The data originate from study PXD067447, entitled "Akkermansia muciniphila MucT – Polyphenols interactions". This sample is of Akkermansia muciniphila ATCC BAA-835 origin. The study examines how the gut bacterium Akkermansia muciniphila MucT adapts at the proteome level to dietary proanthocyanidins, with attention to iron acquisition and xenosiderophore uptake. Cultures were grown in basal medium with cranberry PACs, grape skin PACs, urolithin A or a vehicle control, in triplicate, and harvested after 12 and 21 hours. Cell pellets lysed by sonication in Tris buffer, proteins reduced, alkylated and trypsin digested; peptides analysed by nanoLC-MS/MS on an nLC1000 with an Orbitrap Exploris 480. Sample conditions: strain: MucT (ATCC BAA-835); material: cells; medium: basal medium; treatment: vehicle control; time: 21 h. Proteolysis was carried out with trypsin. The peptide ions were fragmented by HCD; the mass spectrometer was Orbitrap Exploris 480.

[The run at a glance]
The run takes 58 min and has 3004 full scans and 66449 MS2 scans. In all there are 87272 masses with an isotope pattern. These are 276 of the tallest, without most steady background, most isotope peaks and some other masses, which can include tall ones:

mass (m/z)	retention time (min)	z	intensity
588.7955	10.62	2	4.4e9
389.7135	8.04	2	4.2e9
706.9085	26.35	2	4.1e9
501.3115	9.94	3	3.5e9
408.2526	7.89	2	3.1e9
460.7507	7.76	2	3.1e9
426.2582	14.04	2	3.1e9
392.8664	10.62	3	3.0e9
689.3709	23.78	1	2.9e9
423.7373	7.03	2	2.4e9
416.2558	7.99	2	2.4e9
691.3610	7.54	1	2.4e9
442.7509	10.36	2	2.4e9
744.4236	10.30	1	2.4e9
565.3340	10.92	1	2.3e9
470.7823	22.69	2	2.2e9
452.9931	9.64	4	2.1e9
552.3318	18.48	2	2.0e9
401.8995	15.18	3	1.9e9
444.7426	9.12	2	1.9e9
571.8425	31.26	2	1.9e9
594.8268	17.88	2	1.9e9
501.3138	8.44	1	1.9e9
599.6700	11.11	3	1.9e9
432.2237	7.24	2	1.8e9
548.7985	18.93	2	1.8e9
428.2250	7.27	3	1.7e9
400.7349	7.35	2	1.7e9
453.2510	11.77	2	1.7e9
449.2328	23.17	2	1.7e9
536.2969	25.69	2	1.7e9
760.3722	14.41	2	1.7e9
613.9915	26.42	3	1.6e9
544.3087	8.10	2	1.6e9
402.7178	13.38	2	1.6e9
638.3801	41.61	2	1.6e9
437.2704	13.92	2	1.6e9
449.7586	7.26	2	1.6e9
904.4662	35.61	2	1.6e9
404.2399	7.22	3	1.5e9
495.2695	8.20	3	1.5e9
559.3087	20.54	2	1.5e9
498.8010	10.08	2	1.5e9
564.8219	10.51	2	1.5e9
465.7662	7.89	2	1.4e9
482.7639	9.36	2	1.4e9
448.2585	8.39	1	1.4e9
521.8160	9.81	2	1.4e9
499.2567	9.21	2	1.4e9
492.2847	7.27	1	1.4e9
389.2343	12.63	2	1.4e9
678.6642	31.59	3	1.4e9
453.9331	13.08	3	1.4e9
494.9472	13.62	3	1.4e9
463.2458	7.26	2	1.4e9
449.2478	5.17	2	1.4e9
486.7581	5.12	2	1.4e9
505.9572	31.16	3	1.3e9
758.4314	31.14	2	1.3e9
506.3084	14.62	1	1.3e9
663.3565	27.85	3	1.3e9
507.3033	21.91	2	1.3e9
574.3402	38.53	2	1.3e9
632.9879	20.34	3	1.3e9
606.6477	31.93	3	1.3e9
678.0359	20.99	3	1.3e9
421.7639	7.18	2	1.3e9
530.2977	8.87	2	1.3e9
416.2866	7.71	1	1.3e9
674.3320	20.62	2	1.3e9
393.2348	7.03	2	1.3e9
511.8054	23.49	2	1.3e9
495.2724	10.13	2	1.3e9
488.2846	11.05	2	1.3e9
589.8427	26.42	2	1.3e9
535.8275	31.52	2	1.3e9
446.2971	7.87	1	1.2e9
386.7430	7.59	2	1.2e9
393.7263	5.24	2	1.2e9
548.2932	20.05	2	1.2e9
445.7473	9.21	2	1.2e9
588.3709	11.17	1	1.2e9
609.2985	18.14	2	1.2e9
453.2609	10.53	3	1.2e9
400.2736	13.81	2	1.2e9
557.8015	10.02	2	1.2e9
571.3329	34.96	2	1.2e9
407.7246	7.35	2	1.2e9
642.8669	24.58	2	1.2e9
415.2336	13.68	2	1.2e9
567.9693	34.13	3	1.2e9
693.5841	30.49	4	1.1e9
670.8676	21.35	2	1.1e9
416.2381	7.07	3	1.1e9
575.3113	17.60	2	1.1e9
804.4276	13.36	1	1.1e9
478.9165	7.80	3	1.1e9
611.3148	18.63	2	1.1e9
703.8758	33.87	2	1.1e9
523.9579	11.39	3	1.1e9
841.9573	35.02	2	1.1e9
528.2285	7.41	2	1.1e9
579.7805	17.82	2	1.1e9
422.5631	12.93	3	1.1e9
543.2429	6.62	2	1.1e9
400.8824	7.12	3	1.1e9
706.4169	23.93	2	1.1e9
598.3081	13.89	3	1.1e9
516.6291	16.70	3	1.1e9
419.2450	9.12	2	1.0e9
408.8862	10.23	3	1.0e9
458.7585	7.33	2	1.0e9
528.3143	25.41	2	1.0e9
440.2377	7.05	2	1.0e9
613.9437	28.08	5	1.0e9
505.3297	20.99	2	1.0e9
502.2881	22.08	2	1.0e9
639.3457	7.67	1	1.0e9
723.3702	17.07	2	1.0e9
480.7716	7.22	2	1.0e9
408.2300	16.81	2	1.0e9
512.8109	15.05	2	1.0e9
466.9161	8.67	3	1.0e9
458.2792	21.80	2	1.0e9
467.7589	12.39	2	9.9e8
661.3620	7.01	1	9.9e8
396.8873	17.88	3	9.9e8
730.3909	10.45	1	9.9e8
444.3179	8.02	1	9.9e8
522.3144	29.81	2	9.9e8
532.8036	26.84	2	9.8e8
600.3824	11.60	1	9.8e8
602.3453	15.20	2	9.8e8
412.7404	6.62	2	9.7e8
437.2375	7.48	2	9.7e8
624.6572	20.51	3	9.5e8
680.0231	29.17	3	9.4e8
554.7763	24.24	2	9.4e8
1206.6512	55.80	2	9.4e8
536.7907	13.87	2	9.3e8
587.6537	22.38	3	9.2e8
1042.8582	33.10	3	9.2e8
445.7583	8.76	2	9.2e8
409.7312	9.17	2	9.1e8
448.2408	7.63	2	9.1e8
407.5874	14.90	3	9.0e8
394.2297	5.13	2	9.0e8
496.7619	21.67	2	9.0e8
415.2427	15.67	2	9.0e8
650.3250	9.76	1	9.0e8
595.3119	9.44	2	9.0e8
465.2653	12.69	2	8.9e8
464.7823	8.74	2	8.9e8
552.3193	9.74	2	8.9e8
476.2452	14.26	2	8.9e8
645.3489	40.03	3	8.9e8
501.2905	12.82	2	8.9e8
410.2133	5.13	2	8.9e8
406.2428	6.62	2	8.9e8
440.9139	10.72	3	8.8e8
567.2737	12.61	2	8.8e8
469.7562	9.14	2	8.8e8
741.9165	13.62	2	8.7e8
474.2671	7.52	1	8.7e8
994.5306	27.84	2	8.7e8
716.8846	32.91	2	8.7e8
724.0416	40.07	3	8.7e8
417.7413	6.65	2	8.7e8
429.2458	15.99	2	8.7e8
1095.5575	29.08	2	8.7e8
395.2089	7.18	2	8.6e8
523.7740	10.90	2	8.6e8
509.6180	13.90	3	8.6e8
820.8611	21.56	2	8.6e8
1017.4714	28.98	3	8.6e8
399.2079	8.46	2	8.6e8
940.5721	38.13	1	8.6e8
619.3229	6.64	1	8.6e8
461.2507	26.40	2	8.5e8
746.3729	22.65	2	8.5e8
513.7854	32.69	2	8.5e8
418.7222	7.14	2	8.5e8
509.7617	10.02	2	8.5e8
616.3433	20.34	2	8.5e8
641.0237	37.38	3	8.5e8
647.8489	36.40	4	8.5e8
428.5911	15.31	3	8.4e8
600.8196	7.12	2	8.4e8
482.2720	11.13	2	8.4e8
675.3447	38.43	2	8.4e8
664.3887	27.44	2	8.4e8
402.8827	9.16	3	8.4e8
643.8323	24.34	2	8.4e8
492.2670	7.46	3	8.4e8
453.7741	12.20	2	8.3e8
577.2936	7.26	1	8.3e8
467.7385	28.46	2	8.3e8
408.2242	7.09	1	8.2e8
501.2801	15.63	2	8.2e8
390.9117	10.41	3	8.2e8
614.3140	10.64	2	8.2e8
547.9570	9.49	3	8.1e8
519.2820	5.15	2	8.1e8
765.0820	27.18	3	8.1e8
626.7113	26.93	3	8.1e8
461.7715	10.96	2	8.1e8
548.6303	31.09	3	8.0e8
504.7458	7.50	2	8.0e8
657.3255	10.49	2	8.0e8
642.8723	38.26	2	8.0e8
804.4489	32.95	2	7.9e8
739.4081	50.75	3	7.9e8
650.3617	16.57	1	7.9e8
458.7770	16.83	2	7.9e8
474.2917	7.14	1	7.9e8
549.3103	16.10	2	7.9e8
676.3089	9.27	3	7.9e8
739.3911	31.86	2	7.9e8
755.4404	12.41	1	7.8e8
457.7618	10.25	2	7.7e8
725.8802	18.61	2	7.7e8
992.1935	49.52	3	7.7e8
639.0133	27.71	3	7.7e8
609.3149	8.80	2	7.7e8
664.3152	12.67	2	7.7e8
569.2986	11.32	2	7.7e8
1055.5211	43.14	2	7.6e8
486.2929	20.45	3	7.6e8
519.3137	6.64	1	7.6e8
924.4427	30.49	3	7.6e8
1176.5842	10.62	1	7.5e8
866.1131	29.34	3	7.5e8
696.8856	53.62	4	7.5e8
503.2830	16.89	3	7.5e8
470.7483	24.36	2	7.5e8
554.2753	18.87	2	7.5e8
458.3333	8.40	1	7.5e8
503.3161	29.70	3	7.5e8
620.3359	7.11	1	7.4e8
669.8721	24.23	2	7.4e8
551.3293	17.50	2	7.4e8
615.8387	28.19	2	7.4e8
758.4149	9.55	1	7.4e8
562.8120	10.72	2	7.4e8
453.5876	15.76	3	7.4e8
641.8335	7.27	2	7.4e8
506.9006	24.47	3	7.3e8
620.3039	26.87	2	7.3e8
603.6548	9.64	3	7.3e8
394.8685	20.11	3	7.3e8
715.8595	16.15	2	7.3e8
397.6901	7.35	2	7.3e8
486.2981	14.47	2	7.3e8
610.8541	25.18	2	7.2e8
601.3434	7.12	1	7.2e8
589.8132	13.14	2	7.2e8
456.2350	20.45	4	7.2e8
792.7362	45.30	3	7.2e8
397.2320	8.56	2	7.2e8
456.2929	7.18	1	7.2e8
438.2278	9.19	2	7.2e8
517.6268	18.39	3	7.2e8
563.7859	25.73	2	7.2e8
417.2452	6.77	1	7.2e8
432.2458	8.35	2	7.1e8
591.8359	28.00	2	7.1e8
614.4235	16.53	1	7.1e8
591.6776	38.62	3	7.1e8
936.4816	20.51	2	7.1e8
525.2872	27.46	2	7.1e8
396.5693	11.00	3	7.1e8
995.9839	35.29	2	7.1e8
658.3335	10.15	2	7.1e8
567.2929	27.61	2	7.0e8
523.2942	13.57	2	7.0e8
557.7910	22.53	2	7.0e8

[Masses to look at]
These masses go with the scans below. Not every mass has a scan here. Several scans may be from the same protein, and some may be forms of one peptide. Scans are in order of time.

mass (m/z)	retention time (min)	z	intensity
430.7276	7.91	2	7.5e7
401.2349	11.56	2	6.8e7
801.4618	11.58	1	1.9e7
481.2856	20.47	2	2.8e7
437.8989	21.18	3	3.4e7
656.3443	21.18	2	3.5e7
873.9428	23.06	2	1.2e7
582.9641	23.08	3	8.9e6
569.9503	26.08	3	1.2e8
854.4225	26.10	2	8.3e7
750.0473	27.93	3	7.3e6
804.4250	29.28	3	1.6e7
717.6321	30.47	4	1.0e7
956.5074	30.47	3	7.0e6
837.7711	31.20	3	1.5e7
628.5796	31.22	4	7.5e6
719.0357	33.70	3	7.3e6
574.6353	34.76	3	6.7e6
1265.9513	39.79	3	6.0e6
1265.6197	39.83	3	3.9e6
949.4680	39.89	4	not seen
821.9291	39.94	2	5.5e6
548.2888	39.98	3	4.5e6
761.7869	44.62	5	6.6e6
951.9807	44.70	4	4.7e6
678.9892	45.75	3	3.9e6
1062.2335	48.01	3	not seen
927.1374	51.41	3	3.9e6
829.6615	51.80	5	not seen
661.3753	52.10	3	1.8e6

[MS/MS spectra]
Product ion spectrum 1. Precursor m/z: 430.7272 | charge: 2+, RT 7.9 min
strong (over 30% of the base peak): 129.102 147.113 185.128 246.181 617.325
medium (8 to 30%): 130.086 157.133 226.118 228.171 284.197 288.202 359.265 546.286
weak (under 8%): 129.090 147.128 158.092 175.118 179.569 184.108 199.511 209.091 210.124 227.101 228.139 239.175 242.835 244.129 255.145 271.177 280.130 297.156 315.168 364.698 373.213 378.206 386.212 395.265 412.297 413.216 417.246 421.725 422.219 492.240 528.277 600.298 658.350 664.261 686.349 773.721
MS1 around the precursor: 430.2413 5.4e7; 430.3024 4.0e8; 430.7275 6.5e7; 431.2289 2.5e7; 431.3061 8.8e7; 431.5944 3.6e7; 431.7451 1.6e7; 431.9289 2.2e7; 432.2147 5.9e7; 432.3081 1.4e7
Best match: DKAEELR
Probability: 50%
Close rivals: DKAEEIR, probability 50%
Leucine and isoleucine cannot be told apart here.
Assignments, assuming the first: y1-NH3 (158.092); y1 (175.118); b2-H2O (226.118); b2-NH3 (227.101); b2 (244.129); y2-NH3 (271.177); y2 (288.202); b3-H2O (297.156); b3 (315.168); y6-NH3^2 (364.698); y6^2 (373.213); y3 (417.246); precursor-H2O^2 (421.725); precursor-NH3^2 (422.219); y4-H2O (528.277); y4 (546.286); y5-NH3 (600.298); y5 (617.325); b6 (686.349)

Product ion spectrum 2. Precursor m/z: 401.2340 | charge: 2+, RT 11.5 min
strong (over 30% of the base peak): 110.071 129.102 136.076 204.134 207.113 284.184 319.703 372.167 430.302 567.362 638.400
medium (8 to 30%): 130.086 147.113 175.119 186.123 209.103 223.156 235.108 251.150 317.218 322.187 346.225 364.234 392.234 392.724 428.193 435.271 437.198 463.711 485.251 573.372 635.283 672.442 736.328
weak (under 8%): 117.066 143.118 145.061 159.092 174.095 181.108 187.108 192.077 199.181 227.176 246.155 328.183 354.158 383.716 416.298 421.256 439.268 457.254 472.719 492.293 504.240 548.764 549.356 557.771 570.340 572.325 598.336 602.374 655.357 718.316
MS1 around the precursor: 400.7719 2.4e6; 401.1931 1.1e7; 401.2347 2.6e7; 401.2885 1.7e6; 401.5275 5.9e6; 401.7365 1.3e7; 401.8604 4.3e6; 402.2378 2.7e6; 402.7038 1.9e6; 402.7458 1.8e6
Best match: YAHLIGK
Probability: 99%
Assignments: imm. H (110.071); y1-H2O (129.102); y1-NH3 (130.086); imm. Y (136.076); y1 (147.113); internal-AH-CO (181.108); y2-H2O (186.123); y2-NH3 (187.108); internal-LI-CO (199.181); y2 (204.134); a2 (207.113); internal-AH (209.103); internal-HL-CO (223.156); internal-LI (227.176); b2 (235.108); internal-HL (251.150); y5^2 (284.184); y3 (317.218); y6^2 (319.703); internal-AHL (322.187); b6^2 (328.183); b3-H2O (354.158); internal-HLI (364.234); b3 (372.167); precursor-NH3^2 (392.724); internal-HLIG (421.256); y4 (430.302); internal-AHLI (435.271); a4 (457.254); b4 (485.251); y5 (567.362); a5 (570.340); b5 (598.336); y6 (638.400); b6 (655.357)

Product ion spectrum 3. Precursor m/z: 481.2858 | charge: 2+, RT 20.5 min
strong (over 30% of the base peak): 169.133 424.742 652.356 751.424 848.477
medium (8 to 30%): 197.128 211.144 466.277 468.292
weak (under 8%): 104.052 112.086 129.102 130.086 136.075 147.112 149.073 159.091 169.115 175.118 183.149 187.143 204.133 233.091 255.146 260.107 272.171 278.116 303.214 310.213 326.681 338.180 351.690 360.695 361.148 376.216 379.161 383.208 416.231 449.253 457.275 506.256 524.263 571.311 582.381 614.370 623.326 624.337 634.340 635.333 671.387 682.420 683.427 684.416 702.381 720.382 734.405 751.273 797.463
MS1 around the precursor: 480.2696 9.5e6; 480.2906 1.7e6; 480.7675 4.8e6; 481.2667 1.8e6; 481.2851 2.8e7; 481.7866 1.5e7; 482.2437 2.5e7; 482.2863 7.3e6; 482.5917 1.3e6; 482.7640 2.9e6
Best match: IPVWYRK
Probability: 99%
Assignments: imm. R-NH3 (112.086); y1-H2O (129.102); y1-NH3 (130.086); imm. Y (136.075); y1 (147.112); imm. W (159.091); internal-PV-CO (169.133); a2 (183.149); internal-PV (197.128); b2 (211.144); y2 (303.214); b3 (310.213); y4^2 (326.681); y5^2 (376.216); internal-PVW (383.208); y6-NH3^2 (416.231); y6^2 (424.742); y3-NH3 (449.253); y3 (466.277); y4-NH3 (635.333); y4 (652.356); y5-NH3 (734.405); y5 (751.424); y6 (848.477)

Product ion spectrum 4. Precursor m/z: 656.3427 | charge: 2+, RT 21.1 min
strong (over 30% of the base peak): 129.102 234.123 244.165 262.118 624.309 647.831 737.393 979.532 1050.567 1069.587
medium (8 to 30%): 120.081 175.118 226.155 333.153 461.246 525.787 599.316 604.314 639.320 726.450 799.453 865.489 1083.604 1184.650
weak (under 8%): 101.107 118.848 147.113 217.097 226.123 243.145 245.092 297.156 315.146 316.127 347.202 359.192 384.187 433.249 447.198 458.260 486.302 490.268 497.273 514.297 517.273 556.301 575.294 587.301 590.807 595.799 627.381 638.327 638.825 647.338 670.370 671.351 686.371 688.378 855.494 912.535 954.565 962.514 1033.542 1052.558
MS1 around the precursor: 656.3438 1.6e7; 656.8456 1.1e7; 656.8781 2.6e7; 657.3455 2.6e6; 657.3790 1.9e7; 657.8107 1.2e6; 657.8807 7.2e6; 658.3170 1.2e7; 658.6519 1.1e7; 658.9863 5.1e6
Best match: NFANKLYNATR
Probability: 99%
Assignments: imm. K (101.107); imm. F (120.081); y1 (175.118); a2 (234.123); internal-NK (243.145); b2-NH3 (245.092); b2 (262.118); b3-H2O (315.146); b3-NH3 (316.127); b3 (333.153); y3 (347.202); y7^2 (433.249); b4 (447.198); y4 (461.246); y8^2 (490.268); y9-NH3^2 (517.273); y9^2 (525.787); b5 (575.294); y10-NH3^2 (590.807); y10^2 (599.316); y5 (624.309); precursor-H2O^2 (647.338); precursor-NH3^2 (647.831); b6-H2O (670.370); b6-NH3 (671.351); b6 (688.378); y6 (737.393); y7 (865.489); y8 (979.532); y9-NH3 (1033.542); y9 (1050.567)
Another precursor seems to contribute: KTGNILVEVDPK (2+, m/z 656.88): y1 (147.113); y2 (244.165); y3 (359.192); y4 (458.260); b5 (514.297); y5 (587.301); b6 (627.381); y6 (686.371); b7 (726.450); y7 (799.453); b8 (855.494); y8 (912.535); b9 (954.565); b10 (1069.587); y10 (1083.604); y11 (1184.650)

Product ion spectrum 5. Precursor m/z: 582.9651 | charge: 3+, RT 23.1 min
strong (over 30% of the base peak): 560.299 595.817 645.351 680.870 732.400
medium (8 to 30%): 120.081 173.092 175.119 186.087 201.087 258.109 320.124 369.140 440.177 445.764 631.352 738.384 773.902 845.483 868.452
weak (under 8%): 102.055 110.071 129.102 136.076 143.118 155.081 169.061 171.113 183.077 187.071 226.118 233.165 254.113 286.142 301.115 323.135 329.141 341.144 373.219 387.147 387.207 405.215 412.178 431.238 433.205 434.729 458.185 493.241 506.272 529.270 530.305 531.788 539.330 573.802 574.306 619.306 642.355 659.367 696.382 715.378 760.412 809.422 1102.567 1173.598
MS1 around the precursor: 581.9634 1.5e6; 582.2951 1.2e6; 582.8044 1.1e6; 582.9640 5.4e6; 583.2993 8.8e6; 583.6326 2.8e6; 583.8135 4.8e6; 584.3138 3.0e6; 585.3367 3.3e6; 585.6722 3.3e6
Best match: EAADAVAGGDITFRPTR
Probability: 99%
Assignments: a1 (102.055); imm. F (120.081); internal-AV-CO (143.118); internal-AV (171.113); a2 (173.092); y1 (175.119); b2-H2O (183.077); internal-AGG (186.087); internal-AD (187.071); b2 (201.087); b3-H2O (254.113); internal-AAD (258.109); internal-DAV (286.142); internal-AGGD (301.115); b4-H2O (369.140); y3 (373.219); b4 (387.147); b5-H2O (440.177); y7^2 (445.764); b5 (458.185); y9^2 (531.788); y10^2 (560.299); y11^2 (595.817); y12^2 (645.351); y5-NH3 (659.367); y13^2 (680.870); y14^2 (738.384); y6-NH3 (760.412); y15^2 (773.902); y16^2 (809.422); y10-NH3 (1102.567); y11-NH3 (1173.598)

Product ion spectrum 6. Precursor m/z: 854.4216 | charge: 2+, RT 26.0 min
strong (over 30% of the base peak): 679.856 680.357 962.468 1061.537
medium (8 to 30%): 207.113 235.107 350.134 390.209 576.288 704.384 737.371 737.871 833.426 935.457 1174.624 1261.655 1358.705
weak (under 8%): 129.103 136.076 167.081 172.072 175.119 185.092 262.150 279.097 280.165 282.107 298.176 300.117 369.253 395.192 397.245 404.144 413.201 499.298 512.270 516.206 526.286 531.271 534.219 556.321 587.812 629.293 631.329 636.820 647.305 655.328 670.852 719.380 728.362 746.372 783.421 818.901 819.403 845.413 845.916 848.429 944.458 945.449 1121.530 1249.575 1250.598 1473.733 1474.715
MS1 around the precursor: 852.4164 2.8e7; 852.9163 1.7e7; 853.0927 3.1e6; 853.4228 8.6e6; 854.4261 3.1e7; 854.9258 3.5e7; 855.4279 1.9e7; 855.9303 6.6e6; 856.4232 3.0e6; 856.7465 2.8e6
Best match: AYDPSLVEEKWQSR
Probability: 99%
Assignments: imm. Y (136.076); internal-PS-H2O (167.081); y1 (175.119); internal-PS (185.092); a2 (207.113); b2 (235.107); y2 (262.150); internal-YD (279.097); internal-PSL-H2O (280.165); internal-DPS-H2O (282.107); internal-PSL (298.176); internal-DPS (300.117); b3 (350.134); y3 (390.209); internal-PSLV (397.245); internal-DPSL (413.201); b5-H2O (516.206); internal-PSLVE (526.286); y8^2 (531.271); b5 (534.219); y4 (576.288); y9^2 (587.812); b6-H2O (629.293); y10^2 (631.329); b6 (647.305); internal-PSLVEE (655.328); y11-H2O^2 (670.852); y11^2 (679.856); y11^2 isotope (680.357); y5 (704.384); b7-H2O (728.362); y12^2 (737.371); y12^2 isotope (737.871); b7 (746.372); y13^2 (818.901); y13^2 isotope (819.403); y6 (833.426); precursor-H2O^2 (845.413); y7-H2O (944.458); y7-NH3 (945.449); y7 (962.468); y8 (1061.537); y9 (1174.624); y10 (1261.655); y11 (1358.705); y12 (1473.733)
Another precursor seems to contribute: GNASEQWSEYGPGAVR (2+, m/z 854.38): b2 (172.072); y5 (499.298); y6 (556.321); y7 (719.380); y8 (848.429); y9 (935.457); y10 (1121.530)

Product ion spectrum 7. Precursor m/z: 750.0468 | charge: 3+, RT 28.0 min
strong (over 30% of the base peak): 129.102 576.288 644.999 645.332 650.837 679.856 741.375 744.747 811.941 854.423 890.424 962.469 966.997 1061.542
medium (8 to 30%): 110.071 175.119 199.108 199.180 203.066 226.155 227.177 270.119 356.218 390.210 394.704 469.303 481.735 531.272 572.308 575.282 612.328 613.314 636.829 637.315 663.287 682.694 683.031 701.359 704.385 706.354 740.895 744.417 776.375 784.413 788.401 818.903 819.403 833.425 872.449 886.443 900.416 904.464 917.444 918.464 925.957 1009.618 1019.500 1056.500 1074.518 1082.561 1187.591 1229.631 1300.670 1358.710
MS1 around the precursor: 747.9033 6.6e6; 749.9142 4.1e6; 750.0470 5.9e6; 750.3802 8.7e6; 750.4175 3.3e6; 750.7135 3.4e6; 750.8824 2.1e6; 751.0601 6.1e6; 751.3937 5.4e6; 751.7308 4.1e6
Against scan 6, this peptide measures about 540.29 Da heavier. Recurring here: scan 6's y5, y6, y7, y8, y8^2, y11, y11^2 and y13^2. Shifted by that mass: scan 6's b3 to 890.424 (b8 here), b5 to 1074.518 (b10 here), b6 to 1187.591 (b11 here).
Best match: SDLPKAYDPSLVEEKWQSR
Probability: 99%
Assignments: y1 (175.119); b2 (203.066); y3 (390.210); y7^2 (481.735); y8^2 (531.272); internal-PKAYD (575.282); y4 (576.288); b6 (612.328); y16^3 (644.999); y16^3 isotope (645.332); y11^2 (679.856); y17^3 (682.694); y17^3 isotope (683.031); y5 (704.385); y13^2 (818.903); y13^2 isotope (819.403); y6 (833.425); y14^2 (854.423); b8 (890.424); y15^2 (918.464); y7 (962.469); y16^2 (966.997); b10-H2O (1056.500); y8 (1061.542); b10 (1074.518); b11 (1187.591); y11 (1358.710)
Another precursor seems to contribute: LIELIEGEAERAR (2+, m/z 749.92): b2 (227.177); b3 (356.218); b4 (469.303); y7 (788.401); y8 (917.444)

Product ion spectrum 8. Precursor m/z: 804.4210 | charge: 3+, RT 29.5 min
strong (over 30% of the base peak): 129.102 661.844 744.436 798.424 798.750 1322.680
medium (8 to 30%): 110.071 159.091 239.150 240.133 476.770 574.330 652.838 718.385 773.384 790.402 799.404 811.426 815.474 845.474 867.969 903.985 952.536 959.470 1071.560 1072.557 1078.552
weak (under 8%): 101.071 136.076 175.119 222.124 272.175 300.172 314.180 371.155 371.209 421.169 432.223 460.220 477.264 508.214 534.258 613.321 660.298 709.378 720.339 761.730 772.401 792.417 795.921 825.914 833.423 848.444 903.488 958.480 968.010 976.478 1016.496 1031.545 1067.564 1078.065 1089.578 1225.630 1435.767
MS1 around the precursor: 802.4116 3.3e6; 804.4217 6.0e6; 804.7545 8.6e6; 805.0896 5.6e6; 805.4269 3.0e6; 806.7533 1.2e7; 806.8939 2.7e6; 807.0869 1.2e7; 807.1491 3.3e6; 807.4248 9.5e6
Best match: QKGYEALWLPGTDHAGIATQVR
Probability: 99%
Assignments: a1 (101.071); imm. H (110.071); imm. Y (136.076); imm. W (159.091); y1 (175.119); b2-H2O (239.150); b2-NH3 (240.133); internal-LW-CO (272.175); internal-LW (300.172); b3 (314.180); internal-PGTD (371.155); internal-ALW (371.209); internal-GYEA (421.169); b4-NH3 (460.220); y9^2 (476.770); internal-PGTDH (508.214); y5 (574.330); y12^2 (613.321); y13-H2O^2 (652.838); b6-NH3 (660.298); y13^2 (661.844); y14-H2O^2 (709.378); y14^2 (718.385); y7 (744.436); y21^3 (761.730); b7-H2O (772.401); b7-NH3 (773.384); b7 (790.402); precursor-H2O^3 (798.424); precursor-NH3^3 (798.750); y15^2 (811.426); y8 (815.474); y16^2 (867.969); y17^2 (903.488); y17^2 isotope (903.985); y9 (952.536); b8-H2O (958.480); b8-NH3 (959.470); y18^2 (968.010); y10 (1067.564); b9-H2O (1071.560); b9-NH3 (1072.557); b9 (1089.578); y12 (1225.630); y13 (1322.680); y14 (1435.767)

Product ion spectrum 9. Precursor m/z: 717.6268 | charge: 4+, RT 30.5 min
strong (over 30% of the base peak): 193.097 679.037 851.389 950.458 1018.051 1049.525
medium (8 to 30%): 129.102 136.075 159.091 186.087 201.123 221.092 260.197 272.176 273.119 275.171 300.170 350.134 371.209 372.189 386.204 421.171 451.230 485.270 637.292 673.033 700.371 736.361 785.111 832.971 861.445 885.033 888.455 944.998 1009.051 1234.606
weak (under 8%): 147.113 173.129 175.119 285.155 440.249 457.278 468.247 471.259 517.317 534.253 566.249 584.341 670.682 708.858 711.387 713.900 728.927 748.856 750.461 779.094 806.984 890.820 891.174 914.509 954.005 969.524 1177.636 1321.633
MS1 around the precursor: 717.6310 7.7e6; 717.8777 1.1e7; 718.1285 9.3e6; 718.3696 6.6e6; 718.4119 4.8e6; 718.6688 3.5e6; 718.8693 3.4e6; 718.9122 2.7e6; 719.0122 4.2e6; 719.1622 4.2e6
Best match: GYEALWLPGTDHAGIATQVRVEKDLK
Probability: 90%
Assignments: y1-H2O (129.102); imm. Y (136.075); y1 (147.113); imm. W (159.091); a2 (193.097); b2 (221.092); y2 (260.197); b3 (350.134); internal-ALW (371.209); b4 (421.171); b5 (534.253); y19^3 (679.037); y13^2 (728.927); y15^2 (832.971); y18^2 (969.524); y19-H2O^2 (1009.051); y19^2 (1018.051)
Another precursor seems to contribute: LSGQVVDVADFER (2+, m/z 717.86): y1 (175.119); b2 (201.123); b4 (386.204); y3 (451.230); b5 (485.270); b6 (584.341); y5 (637.292); y6 (736.361); y7 (851.389); y8 (950.458); y9 (1049.525); y11 (1234.606); y12 (1321.633)

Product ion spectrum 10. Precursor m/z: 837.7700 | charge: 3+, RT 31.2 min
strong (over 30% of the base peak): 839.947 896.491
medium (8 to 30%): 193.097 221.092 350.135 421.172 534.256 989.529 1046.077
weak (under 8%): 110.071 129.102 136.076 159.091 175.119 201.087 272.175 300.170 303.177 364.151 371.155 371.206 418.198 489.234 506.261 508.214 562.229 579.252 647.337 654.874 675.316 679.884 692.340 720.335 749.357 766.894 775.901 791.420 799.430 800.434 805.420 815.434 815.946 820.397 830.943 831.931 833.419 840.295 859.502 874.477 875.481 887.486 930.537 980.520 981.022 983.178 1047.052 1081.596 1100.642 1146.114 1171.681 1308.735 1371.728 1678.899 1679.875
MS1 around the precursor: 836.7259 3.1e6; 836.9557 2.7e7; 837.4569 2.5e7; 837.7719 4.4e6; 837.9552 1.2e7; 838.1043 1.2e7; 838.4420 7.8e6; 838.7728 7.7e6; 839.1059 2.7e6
Compared with scan 9, the neutral mass is about 356.19 Da lighter. Recurring here: that scan's b2, b3, b4 and b5. Moved by the same mass, divided by the ion's charge: scan 9's y15^2 to 654.874 (y12^2 here), y18^2 to 791.420 (y15^2 here), y19^2 to 839.947 (y16^2 here).
Best match: GYEALWLPGTDHAGIATQVRVEK
Probability: 99%
Assignments: imm. H (110.071); y1-H2O (129.102); imm. Y (136.076); imm. W (159.091); a2 (193.097); internal-EA (201.087); b2 (221.092); internal-LW-CO (272.175); internal-LW (300.170); b3 (350.135); internal-YEA (364.151); internal-PGTD (371.155); internal-ALW (371.206); b4 (421.172); a5 (506.261); internal-PGTDH (508.214); b5 (534.256); internal-PGTDHA (579.252); y12^2 (654.874); a6 (692.340); b6 (720.335); y15^2 (791.420); a7 (805.420); y16-H2O^2 (830.943); b7 (833.419); y16^2 (839.947); y7 (859.502); y17-H2O^2 (887.486); y17^2 (896.491); y8 (930.537); y18-H2O^2 (980.520); y18-NH3^2 (981.022); y18^2 (989.529); y19^2 (1046.077); y20^2 (1081.596); y10 (1100.642); y21^2 (1146.114); y11 (1171.681); y12 (1308.735); y16 (1678.899)

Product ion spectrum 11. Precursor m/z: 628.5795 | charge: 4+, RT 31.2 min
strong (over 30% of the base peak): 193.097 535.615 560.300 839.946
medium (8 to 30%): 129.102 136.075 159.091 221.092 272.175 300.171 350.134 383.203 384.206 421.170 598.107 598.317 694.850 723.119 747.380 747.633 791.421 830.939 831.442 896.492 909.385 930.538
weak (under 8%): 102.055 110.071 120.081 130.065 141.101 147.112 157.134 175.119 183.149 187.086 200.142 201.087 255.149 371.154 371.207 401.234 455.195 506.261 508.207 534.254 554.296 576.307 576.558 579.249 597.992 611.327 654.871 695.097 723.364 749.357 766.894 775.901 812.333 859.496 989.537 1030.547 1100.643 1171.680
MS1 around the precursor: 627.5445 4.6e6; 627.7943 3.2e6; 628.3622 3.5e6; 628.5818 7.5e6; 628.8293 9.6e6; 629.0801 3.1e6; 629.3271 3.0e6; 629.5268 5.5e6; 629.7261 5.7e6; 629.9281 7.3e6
The same neutral mass as scan 10, at another charge and at about the same time. Recurring here: scan 10's y8, y10, y11, y12^2, y15^2, y16^2, y17^2 and y18^2.
Best match: GYEALWLPGTDHAGIATQVRVEK
Probability: 99%
Assignments: imm. E (102.055); imm. H (110.071); y1-H2O (129.102); imm. Y (136.075); y1 (147.112); imm. W (159.091); a2 (193.097); internal-EA (201.087); b2 (221.092); internal-LW-CO (272.175); internal-LW (300.171); b3 (350.134); internal-PGTD (371.154); internal-ALW (371.207); b4 (421.170); a5 (506.261); b5 (534.254); y16^3 (560.300); internal-PGTDHA (579.249); y17^3 (597.992); y12^2 (654.871); y15^2 (791.421); y16-H2O^2 (830.939); y16-NH3^2 (831.442); y16^2 (839.946); y7 (859.496); y17^2 (896.492); y8 (930.538); y18^2 (989.537); y10 (1100.643); y11 (1171.680)

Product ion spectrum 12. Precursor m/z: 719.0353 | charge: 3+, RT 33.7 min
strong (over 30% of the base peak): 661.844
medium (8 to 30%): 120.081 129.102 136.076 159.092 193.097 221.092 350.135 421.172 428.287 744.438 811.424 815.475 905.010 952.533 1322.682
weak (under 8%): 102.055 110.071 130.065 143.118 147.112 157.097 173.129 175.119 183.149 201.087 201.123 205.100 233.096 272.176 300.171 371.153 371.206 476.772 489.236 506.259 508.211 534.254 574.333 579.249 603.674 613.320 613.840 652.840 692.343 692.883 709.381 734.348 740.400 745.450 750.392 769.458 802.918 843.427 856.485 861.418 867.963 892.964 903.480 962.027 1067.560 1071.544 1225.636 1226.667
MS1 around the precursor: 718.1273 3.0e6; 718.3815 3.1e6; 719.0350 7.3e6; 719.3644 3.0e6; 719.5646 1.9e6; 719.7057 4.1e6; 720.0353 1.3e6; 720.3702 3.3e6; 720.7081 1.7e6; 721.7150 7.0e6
Compared with scan 8, the neutral mass is about 256.16 Da lighter. The peaks in common include that scan's y10, y12, y12^2, y13, y13^2, y15^2, y16^2 and y17^2. Moved by the same mass: that scan's b7 to 534.254 (b5 here).
Best match: GYEALWLPGTDHAGIATQVR
Probability: 99%
Assignments: imm. E (102.055); imm. H (110.071); imm. Y (136.076); imm. W (159.092); y1 (175.119); a2 (193.097); internal-EA (201.087); b2 (221.092); internal-LW-CO (272.176); internal-LW (300.171); b3 (350.135); internal-PGTD (371.153); internal-ALW (371.206); b4 (421.172); y9^2 (476.772); a5 (506.259); b5 (534.254); y5 (574.333); internal-PGTDHA (579.249); y12^2 (613.320); y13-H2O^2 (652.840); y13^2 (661.844); y14-H2O^2 (709.381); y7 (744.438); y15-NH3^2 (802.918); y15^2 (811.424); y8 (815.475); y16^2 (867.963); y17^2 (903.480); y9 (952.533); y10 (1067.560); y12 (1225.636); y13 (1322.682)

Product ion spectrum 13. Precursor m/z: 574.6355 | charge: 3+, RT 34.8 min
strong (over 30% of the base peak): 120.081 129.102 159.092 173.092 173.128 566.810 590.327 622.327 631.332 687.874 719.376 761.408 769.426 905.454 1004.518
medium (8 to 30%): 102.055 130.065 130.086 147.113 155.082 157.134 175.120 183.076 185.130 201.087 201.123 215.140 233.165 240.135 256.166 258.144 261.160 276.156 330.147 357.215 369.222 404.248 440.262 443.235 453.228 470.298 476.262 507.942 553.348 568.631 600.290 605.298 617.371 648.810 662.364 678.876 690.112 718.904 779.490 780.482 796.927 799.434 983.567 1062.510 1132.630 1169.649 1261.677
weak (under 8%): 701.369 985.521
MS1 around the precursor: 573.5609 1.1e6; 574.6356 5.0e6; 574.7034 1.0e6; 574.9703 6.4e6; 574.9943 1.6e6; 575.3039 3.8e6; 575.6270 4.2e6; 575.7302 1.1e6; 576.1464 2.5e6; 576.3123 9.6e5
Best match: EAFLEKVWEWKEK
Probability: 99%
Assignments: a1 (102.055); imm. F (120.081); y1-H2O (129.102); y1-NH3 (130.086); y1 (147.113); imm. W (159.092); a2 (173.092); b2-H2O (183.076); b2 (201.087); internal-FL-CO (233.165); y2-H2O (258.144); internal-FL (261.160); y2 (276.156); b3-H2O (330.147); internal-EKV (357.215); y3 (404.248); y6^2 (453.228); internal-LEKV (470.298); y11^3 (507.942); y8^2 (566.810); precursor-H2O^3 (568.631); y4 (590.327); y9-H2O^2 (622.327); y9^2 (631.332); y10-H2O^2 (678.876); y10^2 (687.874); y5-H2O (701.369); y5 (719.376); y11^2 (761.408); y12^2 (796.927); b7-H2O (799.434); y6 (905.454); b8-H2O (985.521); y7 (1004.518)

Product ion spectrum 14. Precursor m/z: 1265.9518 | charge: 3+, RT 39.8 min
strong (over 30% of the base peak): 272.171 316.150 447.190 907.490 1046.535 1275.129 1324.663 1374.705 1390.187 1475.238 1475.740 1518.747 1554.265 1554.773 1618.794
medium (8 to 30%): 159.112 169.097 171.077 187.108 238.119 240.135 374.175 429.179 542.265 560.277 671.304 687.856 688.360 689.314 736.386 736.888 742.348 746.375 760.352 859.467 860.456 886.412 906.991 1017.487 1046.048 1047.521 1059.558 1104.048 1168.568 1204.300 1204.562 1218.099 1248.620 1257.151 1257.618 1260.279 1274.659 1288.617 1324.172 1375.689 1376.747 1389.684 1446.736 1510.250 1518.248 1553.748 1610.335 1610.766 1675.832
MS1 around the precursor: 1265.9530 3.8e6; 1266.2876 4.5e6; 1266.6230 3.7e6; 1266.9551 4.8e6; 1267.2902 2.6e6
Best match: SVEMLEASGLMVNVEDYDNKVGFSERAN[+0.9840]VPIEPR
Probability: 40%
Close rivals: SVEMLEASGLMVNVEDYDN[+0.9840]KVGFSERANVPIEPR, probability 40%; something else, probability 20%
Too few site-determining ions to place the modification firmly.
Assignments, assuming the first: a2 (159.112); b2-H2O (169.097); b2 (187.108); y2 (272.171); b3 (316.150); internal-EML (374.175); b4-H2O (429.179); b4 (447.190); b5-H2O (542.265); b5 (560.277); b6-H2O (671.304); b6 (689.314); y13^2 (736.888); b7-H2O (742.348); b7 (760.352); b9-H2O (886.412); y16^2 (907.490); b10 (1017.487); y18^2 (1046.535); y19^2 (1104.048); y20^2 (1168.568); y21^2 (1218.099); precursor-NH3^3 (1260.279); y22^2 (1275.129); y23^2 (1324.663); y24^2 (1390.187); y25^2 (1446.736); y26^2 (1475.238); y26^2 isotope (1475.740); y27-NH3^2 (1510.250); y27^2 (1518.747); y28^2 (1554.265); y14-NH3 (1554.773); y29^2 (1618.794)

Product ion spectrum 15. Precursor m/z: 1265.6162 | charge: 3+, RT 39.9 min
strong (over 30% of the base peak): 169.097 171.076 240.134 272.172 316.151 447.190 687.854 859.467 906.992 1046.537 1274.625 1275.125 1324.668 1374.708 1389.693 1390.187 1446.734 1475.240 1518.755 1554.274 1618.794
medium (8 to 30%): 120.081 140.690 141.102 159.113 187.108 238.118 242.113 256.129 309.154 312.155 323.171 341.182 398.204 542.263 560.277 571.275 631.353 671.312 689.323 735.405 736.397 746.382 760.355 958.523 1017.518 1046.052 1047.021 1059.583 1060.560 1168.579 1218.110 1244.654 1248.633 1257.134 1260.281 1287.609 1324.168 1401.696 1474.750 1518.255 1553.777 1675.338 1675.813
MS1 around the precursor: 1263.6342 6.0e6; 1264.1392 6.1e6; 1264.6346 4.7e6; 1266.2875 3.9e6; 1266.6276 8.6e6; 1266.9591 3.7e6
Best match: SVEMLEASGLMVNVEDYDNKVGFSERANVPIEPR
Probability: 90%
Assignments: imm. F (120.081); a2 (159.113); b2-H2O (169.097); b2 (187.108); y2 (272.172); b3 (316.151); b4 (447.190); b5-H2O (542.263); b5 (560.277); b6-H2O (671.312); b6 (689.323); y13^2 (736.397); b7 (760.355); y16^2 (906.992); y18^2 (1046.052); y22^2 (1274.625); y22^2 isotope (1275.125); y23^2 (1324.168); y23^2 isotope (1324.668); y24^2 (1389.693); y24^2 isotope (1390.187); y26^2 (1474.750); y27^2 (1518.255); y28^2 (1553.777)

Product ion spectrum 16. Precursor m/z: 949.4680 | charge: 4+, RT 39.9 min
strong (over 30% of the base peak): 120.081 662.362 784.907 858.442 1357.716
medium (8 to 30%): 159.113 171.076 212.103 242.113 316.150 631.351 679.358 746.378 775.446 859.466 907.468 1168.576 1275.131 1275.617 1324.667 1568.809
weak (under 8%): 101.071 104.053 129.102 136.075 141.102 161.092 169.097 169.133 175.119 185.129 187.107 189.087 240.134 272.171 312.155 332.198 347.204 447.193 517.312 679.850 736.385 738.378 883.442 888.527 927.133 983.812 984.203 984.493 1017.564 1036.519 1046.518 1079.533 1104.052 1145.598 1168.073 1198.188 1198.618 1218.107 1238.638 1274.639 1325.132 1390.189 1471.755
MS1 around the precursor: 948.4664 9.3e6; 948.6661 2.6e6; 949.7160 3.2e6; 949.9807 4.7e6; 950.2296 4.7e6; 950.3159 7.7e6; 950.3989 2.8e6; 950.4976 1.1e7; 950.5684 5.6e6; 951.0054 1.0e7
The same neutral mass as scan 15, at another charge and at about the same time. Shared peaks include scan 15's b2, b3, b4, y2 and y13^2.
Best match: SVEMLEASGLMVNVEDYDNKVGFSERANVPIEPR
Probability: 60%
Close rivals: something else, probability 40%
Assignments: imm. M (104.053); imm. F (120.081); imm. Y (136.075); a2 (159.113); b2-H2O (169.097); y1 (175.119); b2 (187.107); y2 (272.171); b3 (316.150); y6-NH3^2 (347.204); b4 (447.193); y13^2 (736.385); y20^2 (1168.073); y20^2 isotope (1168.576); y13 (1471.755)

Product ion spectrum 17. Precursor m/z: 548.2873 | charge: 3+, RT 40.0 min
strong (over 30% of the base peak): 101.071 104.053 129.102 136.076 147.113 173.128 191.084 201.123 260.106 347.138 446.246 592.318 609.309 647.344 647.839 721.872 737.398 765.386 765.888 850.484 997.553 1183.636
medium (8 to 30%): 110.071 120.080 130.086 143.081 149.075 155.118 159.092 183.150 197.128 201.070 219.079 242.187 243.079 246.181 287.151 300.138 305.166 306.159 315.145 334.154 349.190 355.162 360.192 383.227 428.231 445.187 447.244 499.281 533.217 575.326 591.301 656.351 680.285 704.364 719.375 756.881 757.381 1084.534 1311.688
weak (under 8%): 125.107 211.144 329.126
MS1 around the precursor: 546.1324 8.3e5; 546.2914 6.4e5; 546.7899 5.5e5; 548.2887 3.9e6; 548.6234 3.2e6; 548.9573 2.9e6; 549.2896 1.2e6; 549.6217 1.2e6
Best match: LSMQWFLKYPCVK
Probability: 99%
Assignments: imm. Q (101.071); imm. M (104.053); imm. F (120.080); y1-H2O (129.102); y1-NH3 (130.086); imm. Y (136.076); y1 (147.113); imm. W (159.092); a2 (173.128); internal-SM-CO (191.084); internal-PC (201.070); b2 (201.123); internal-SM (219.079); internal-LK (242.187); y2 (246.181); internal-MQ (260.106); internal-QW-CO (287.151); internal-PCV (300.138); internal-WF-CO (306.159); internal-QW (315.145); internal-SMQ-H2O (329.126); internal-WF (334.154); internal-SMQ (347.138); y3 (349.190); y4-H2O (428.231); y4 (446.246); y8^2 (499.281); internal-SMQW (533.217); y9^2 (592.318); y5 (609.309); b10^2 (647.839); y10^2 (656.351); y11^2 (721.872); y6 (737.398); y12-NH3^2 (756.881); y12-NH3^2 isotope (757.381); y12^2 (765.386); y12^2 isotope (765.888); y7 (850.484); y8 (997.553); y9 (1183.636); y10 (1311.688)

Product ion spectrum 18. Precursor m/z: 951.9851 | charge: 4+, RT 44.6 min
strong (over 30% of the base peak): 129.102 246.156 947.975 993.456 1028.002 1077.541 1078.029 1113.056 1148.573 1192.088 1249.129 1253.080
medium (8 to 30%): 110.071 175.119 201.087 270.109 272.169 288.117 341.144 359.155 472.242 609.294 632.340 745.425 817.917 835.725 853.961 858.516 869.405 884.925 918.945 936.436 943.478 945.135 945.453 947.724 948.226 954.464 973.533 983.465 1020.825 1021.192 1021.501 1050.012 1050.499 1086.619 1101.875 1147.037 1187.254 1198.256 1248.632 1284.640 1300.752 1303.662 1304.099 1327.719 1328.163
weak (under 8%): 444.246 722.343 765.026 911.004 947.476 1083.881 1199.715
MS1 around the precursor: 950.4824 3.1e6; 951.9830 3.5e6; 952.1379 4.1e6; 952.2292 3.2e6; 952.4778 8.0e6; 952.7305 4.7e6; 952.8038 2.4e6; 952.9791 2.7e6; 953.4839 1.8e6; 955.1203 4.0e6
Best match: KFNLEIIDILTPDGHINCPEVPELHGMDRFDAR
Probability: 90%
Assignments: imm. H (110.071); y1 (175.119); y2 (246.156); internal-PDG (270.109); y10^2 (609.294); b5 (632.340); y12^2 (722.343); b6 (745.425); y20^3 (765.026); y22^3 (835.725); b15^2 (853.961); b7 (858.516); y23^3 (869.405); y15^2 (884.925); y16^2 (936.436); precursor-H2O^4 (947.476); precursor-NH3^4 (947.724); precursor-NH3^4 isotope (947.975); precursor-NH3^4 2nd isotope (948.226); b8 (973.533); y17^2 (993.456); y27^3 (1020.825); b9 (1086.619); y20^2 (1147.037); b31^3 (1187.254); b10 (1199.715); y22^2 (1253.080); b11 (1300.752)

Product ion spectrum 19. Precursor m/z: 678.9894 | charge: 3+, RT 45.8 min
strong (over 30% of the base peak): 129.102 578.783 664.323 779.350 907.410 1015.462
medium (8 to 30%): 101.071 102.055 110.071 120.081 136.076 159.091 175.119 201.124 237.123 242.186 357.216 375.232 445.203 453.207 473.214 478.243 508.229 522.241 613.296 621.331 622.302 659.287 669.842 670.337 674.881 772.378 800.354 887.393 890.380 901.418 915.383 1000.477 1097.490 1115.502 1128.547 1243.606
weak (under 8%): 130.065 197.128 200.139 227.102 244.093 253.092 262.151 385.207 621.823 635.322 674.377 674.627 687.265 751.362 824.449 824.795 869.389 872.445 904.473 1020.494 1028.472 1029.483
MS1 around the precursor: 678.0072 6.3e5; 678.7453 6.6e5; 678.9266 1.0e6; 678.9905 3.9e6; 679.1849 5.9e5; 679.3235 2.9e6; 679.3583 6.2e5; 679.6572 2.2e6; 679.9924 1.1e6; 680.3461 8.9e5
Best match: TYAHWLENIQDWCISR
Probability: 99%
Assignments: imm. Q (101.071); imm. E (102.055); imm. H (110.071); imm. Y (136.076); imm. W (159.091); y1 (175.119); internal-IS (201.124); a2 (237.123); internal-EN (244.093); y2 (262.151); y3 (375.232); y7-H2O^2 (445.203); b4 (473.214); y4 (478.243); b8^2 (508.229); b5 (659.287); y5 (664.323); b6 (772.378); y6 (779.350); y7-NH3 (890.380); b7 (901.418); y7 (907.410); b8 (1015.462); y8 (1020.494); b9 (1128.547)

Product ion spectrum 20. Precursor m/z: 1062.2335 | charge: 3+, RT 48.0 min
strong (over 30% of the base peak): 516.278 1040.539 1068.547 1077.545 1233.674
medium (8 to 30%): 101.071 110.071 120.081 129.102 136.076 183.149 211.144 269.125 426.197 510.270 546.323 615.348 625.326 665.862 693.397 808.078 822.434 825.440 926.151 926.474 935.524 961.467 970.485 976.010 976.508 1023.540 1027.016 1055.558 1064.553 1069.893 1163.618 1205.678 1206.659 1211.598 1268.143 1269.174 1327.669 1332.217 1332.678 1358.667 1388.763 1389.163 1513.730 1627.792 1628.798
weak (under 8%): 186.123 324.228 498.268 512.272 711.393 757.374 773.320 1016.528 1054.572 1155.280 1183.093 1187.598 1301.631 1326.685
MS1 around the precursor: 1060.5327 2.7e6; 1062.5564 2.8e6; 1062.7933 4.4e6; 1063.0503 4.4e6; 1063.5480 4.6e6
Best match: NVMRPLNPTPIPIIGDEYVEIEFGTGALK with an M+1 precursor
Probability: 90%
Assignments: imm. F (120.081); y1-H2O (129.102); imm. Y (136.076); a2 (186.123); internal-IPI (324.228); b9^2 (512.272); y6 (546.323); b12^2 (665.862); y7 (693.397); b6 (711.393); y8 (822.434); b7 (825.440); y9 (935.524); y18^2 (976.010); y18^2 isotope (976.508); b9 (1023.540); y10 (1064.553); y11 (1163.618); a11 (1205.678); b11 (1233.674); y12 (1326.685); y15 (1627.792); y15 isotope (1628.798)

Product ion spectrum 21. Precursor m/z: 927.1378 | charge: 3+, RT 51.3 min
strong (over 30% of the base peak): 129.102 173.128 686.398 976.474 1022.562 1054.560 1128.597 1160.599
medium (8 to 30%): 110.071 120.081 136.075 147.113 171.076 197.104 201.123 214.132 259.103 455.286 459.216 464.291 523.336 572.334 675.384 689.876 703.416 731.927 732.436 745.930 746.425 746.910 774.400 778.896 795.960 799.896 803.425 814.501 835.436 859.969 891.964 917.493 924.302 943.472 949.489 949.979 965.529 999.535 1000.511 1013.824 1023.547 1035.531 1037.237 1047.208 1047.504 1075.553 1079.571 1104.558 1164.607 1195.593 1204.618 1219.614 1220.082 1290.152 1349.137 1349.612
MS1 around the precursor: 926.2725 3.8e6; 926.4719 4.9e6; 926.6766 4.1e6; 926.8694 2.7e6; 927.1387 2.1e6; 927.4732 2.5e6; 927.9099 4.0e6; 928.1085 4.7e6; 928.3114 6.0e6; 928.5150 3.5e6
Best match: SLGNSPDPLDLIANYGADGLRFGLM[+15.9949]R with an M+1 precursor
Probability: 85%
Close rivals: something else, probability 15%
Assignments: imm. F (120.081); imm. Y (136.075); a2 (173.128); b2 (201.123); internal-GNS (259.103); internal-LDLI (455.286); b5 (459.216); y14^2 (778.896); y15^2 (835.436); y16^2 (891.964); y17-CH4SO^2 (917.493); y17^2 (949.489); y8 (965.529); y19-CH4SO^2 (1022.562); y19^2 (1054.560); y21-CH4SO^2 (1128.597); y21^2 (1160.599); y22-NH3^2 (1195.593); b12-H2O (1204.618)

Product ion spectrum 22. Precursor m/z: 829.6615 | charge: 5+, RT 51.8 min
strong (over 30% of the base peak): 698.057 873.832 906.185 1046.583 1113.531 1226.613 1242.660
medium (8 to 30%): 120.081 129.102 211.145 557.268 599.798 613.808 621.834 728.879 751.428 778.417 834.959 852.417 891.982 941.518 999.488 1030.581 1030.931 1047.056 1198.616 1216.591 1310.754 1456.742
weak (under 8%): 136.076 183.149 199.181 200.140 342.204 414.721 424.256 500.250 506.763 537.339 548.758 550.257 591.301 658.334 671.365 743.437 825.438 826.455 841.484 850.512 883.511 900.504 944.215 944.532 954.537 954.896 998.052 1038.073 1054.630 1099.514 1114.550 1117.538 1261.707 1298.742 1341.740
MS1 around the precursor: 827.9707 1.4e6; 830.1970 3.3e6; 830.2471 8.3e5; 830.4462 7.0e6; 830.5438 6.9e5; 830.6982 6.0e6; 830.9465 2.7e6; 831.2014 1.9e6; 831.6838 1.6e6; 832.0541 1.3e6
Best match: ADPASEKPAYSVVIPPPNVTGVLHLGHVLNNTIQDILVR
Probability: 60%
Close rivals: something else, probability 40%
Assignments: imm. Y (136.076); internal-DIL (342.204); b11-H2O^2 (550.257); b12-H2O^2 (599.798); b13^2 (658.334); y6 (743.437); y23^3 (841.484); y24^3 (873.832); y25^3 (906.185); b11-H2O (1099.514); b12 (1216.591); y23^2 (1261.707); y11 (1298.742)
Another precursor seems to contribute: FIRFCNAFNIPLVNLVDVPGFLPGKNQER (4+, m/z 830.20): b7 (852.417); y8 (941.518); b8 (999.488); b9 (1113.531); b10 (1226.613); y11 (1242.660); y12 (1341.740)

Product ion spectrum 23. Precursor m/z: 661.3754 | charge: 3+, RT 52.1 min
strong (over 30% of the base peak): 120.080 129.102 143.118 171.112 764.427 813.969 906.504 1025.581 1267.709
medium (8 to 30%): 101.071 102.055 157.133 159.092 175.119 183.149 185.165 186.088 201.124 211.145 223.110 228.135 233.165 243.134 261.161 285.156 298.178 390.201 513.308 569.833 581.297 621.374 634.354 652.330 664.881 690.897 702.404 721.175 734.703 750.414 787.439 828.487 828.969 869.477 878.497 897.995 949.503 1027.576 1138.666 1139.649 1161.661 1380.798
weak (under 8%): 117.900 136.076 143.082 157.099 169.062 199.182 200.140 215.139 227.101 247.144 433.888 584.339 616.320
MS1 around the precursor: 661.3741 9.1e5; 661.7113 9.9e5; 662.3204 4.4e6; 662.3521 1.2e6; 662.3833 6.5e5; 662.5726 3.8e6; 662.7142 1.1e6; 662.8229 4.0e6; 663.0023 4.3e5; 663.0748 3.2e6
Best match: AVGQVFIELFKEGLIYR
Probability: 99%
Assignments: imm. Q (101.071); imm. E (102.055); imm. F (120.080); internal-VG-CO (129.102); imm. Y (136.076); a2 (143.118); internal-VG (157.099); b2 (171.112); y1 (175.119); internal-GQ (186.088); a3 (200.140); internal-IE-CO (215.139); b3 (228.135); internal-FI-CO (233.165); internal-IE (243.134); internal-VF (247.144); internal-FI (261.161); internal-VGQ (285.156); internal-FIE (390.201); y9^2 (569.833); y5 (621.374); y10^2 (634.354); y11^2 (690.897); y6 (750.414); y12^2 (764.427); y13^2 (813.969); y14-NH3^2 (869.477); y7 (878.497); y15-NH3^2 (897.995); y15^2 (906.504); y8 (1025.581); y9 (1138.666); y10 (1267.709); y11 (1380.798)

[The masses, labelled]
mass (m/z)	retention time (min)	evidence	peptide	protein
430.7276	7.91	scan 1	DKAEELR (I or L uncertain)	valS
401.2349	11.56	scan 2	YAHLIGK	valS
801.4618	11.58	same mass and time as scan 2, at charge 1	YAHLIGK	valS
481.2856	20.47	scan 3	IPVWYRK	valS
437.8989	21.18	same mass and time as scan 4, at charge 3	NFANKLYNATR	valS
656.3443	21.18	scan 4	NFANKLYNATR	valS
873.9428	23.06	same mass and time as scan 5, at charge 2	EAADAVAGGDITFRPTR	valS
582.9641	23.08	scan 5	EAADAVAGGDITFRPTR	valS
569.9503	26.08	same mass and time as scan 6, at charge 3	AYDPSLVEEKWQSR	valS
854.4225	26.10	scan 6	AYDPSLVEEKWQSR	valS
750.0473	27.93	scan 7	SDLPKAYDPSLVEEKWQSR	valS
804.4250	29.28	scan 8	QKGYEALWLPGTDHAGIATQVR	valS
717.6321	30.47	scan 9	GYEALWLPGTDHAGIATQVRVEKDLK	valS
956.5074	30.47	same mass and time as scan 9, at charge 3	GYEALWLPGTDHAGIATQVRVEKDLK	valS
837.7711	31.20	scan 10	GYEALWLPGTDHAGIATQVRVEK	valS
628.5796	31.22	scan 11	GYEALWLPGTDHAGIATQVRVEK	valS
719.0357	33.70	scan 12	GYEALWLPGTDHAGIATQVR	valS
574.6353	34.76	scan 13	EAFLEKVWEWKEK	valS
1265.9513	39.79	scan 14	SVEMLEASGLMVNVEDYDNKVGFSERAN[+0.9840]VPIEPR (site uncertain)	valS
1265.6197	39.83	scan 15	SVEMLEASGLMVNVEDYDNKVGFSERANVPIEPR	valS
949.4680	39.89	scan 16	SVEMLEASGLMVNVEDYDNKVGFSERANVPIEPR (uncertain)	valS, if the peptide is right
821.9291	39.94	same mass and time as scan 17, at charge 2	LSMQWFLKYPCVK	valS
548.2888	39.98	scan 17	LSMQWFLKYPCVK	valS
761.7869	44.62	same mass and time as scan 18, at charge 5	KFNLEIIDILTPDGHINCPEVPELHGMDRFDAR	valS
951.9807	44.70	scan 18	KFNLEIIDILTPDGHINCPEVPELHGMDRFDAR	valS
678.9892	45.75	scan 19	TYAHWLENIQDWCISR	valS
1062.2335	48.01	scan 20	NVMRPLNPTPIPIIGDEYVEIEFGTGALK with an M+1 precursor	valS
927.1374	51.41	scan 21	SLGNSPDPLDLIANYGADGLRFGLM[+15.9949]R with an M+1 precursor	valS
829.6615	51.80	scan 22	ADPASEKPAYSVVIPPPNVTGVLHLGHVLNNTIQDILVR (uncertain)	valS, if the peptide is right
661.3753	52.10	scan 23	AVGQVFIELFKEGLIYR	valS

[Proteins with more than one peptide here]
- Scans 1, 2, 3, 4, 5, 6, 7, 8, 9, 10, 11, 12, 13, 14, 15, 17, 18, 19, 20, 21 and 23: 19 peptides of Valine--tRNA ligase (valS, B2UMS7). These scans cover residues 2-20, 71-98, 111-123, 155-171, 239-274, 289-321, 324-387, 391-406, 414-427, 537-562 and 582-592 of its 890 residues. Scans 16 and 22 may belong here too.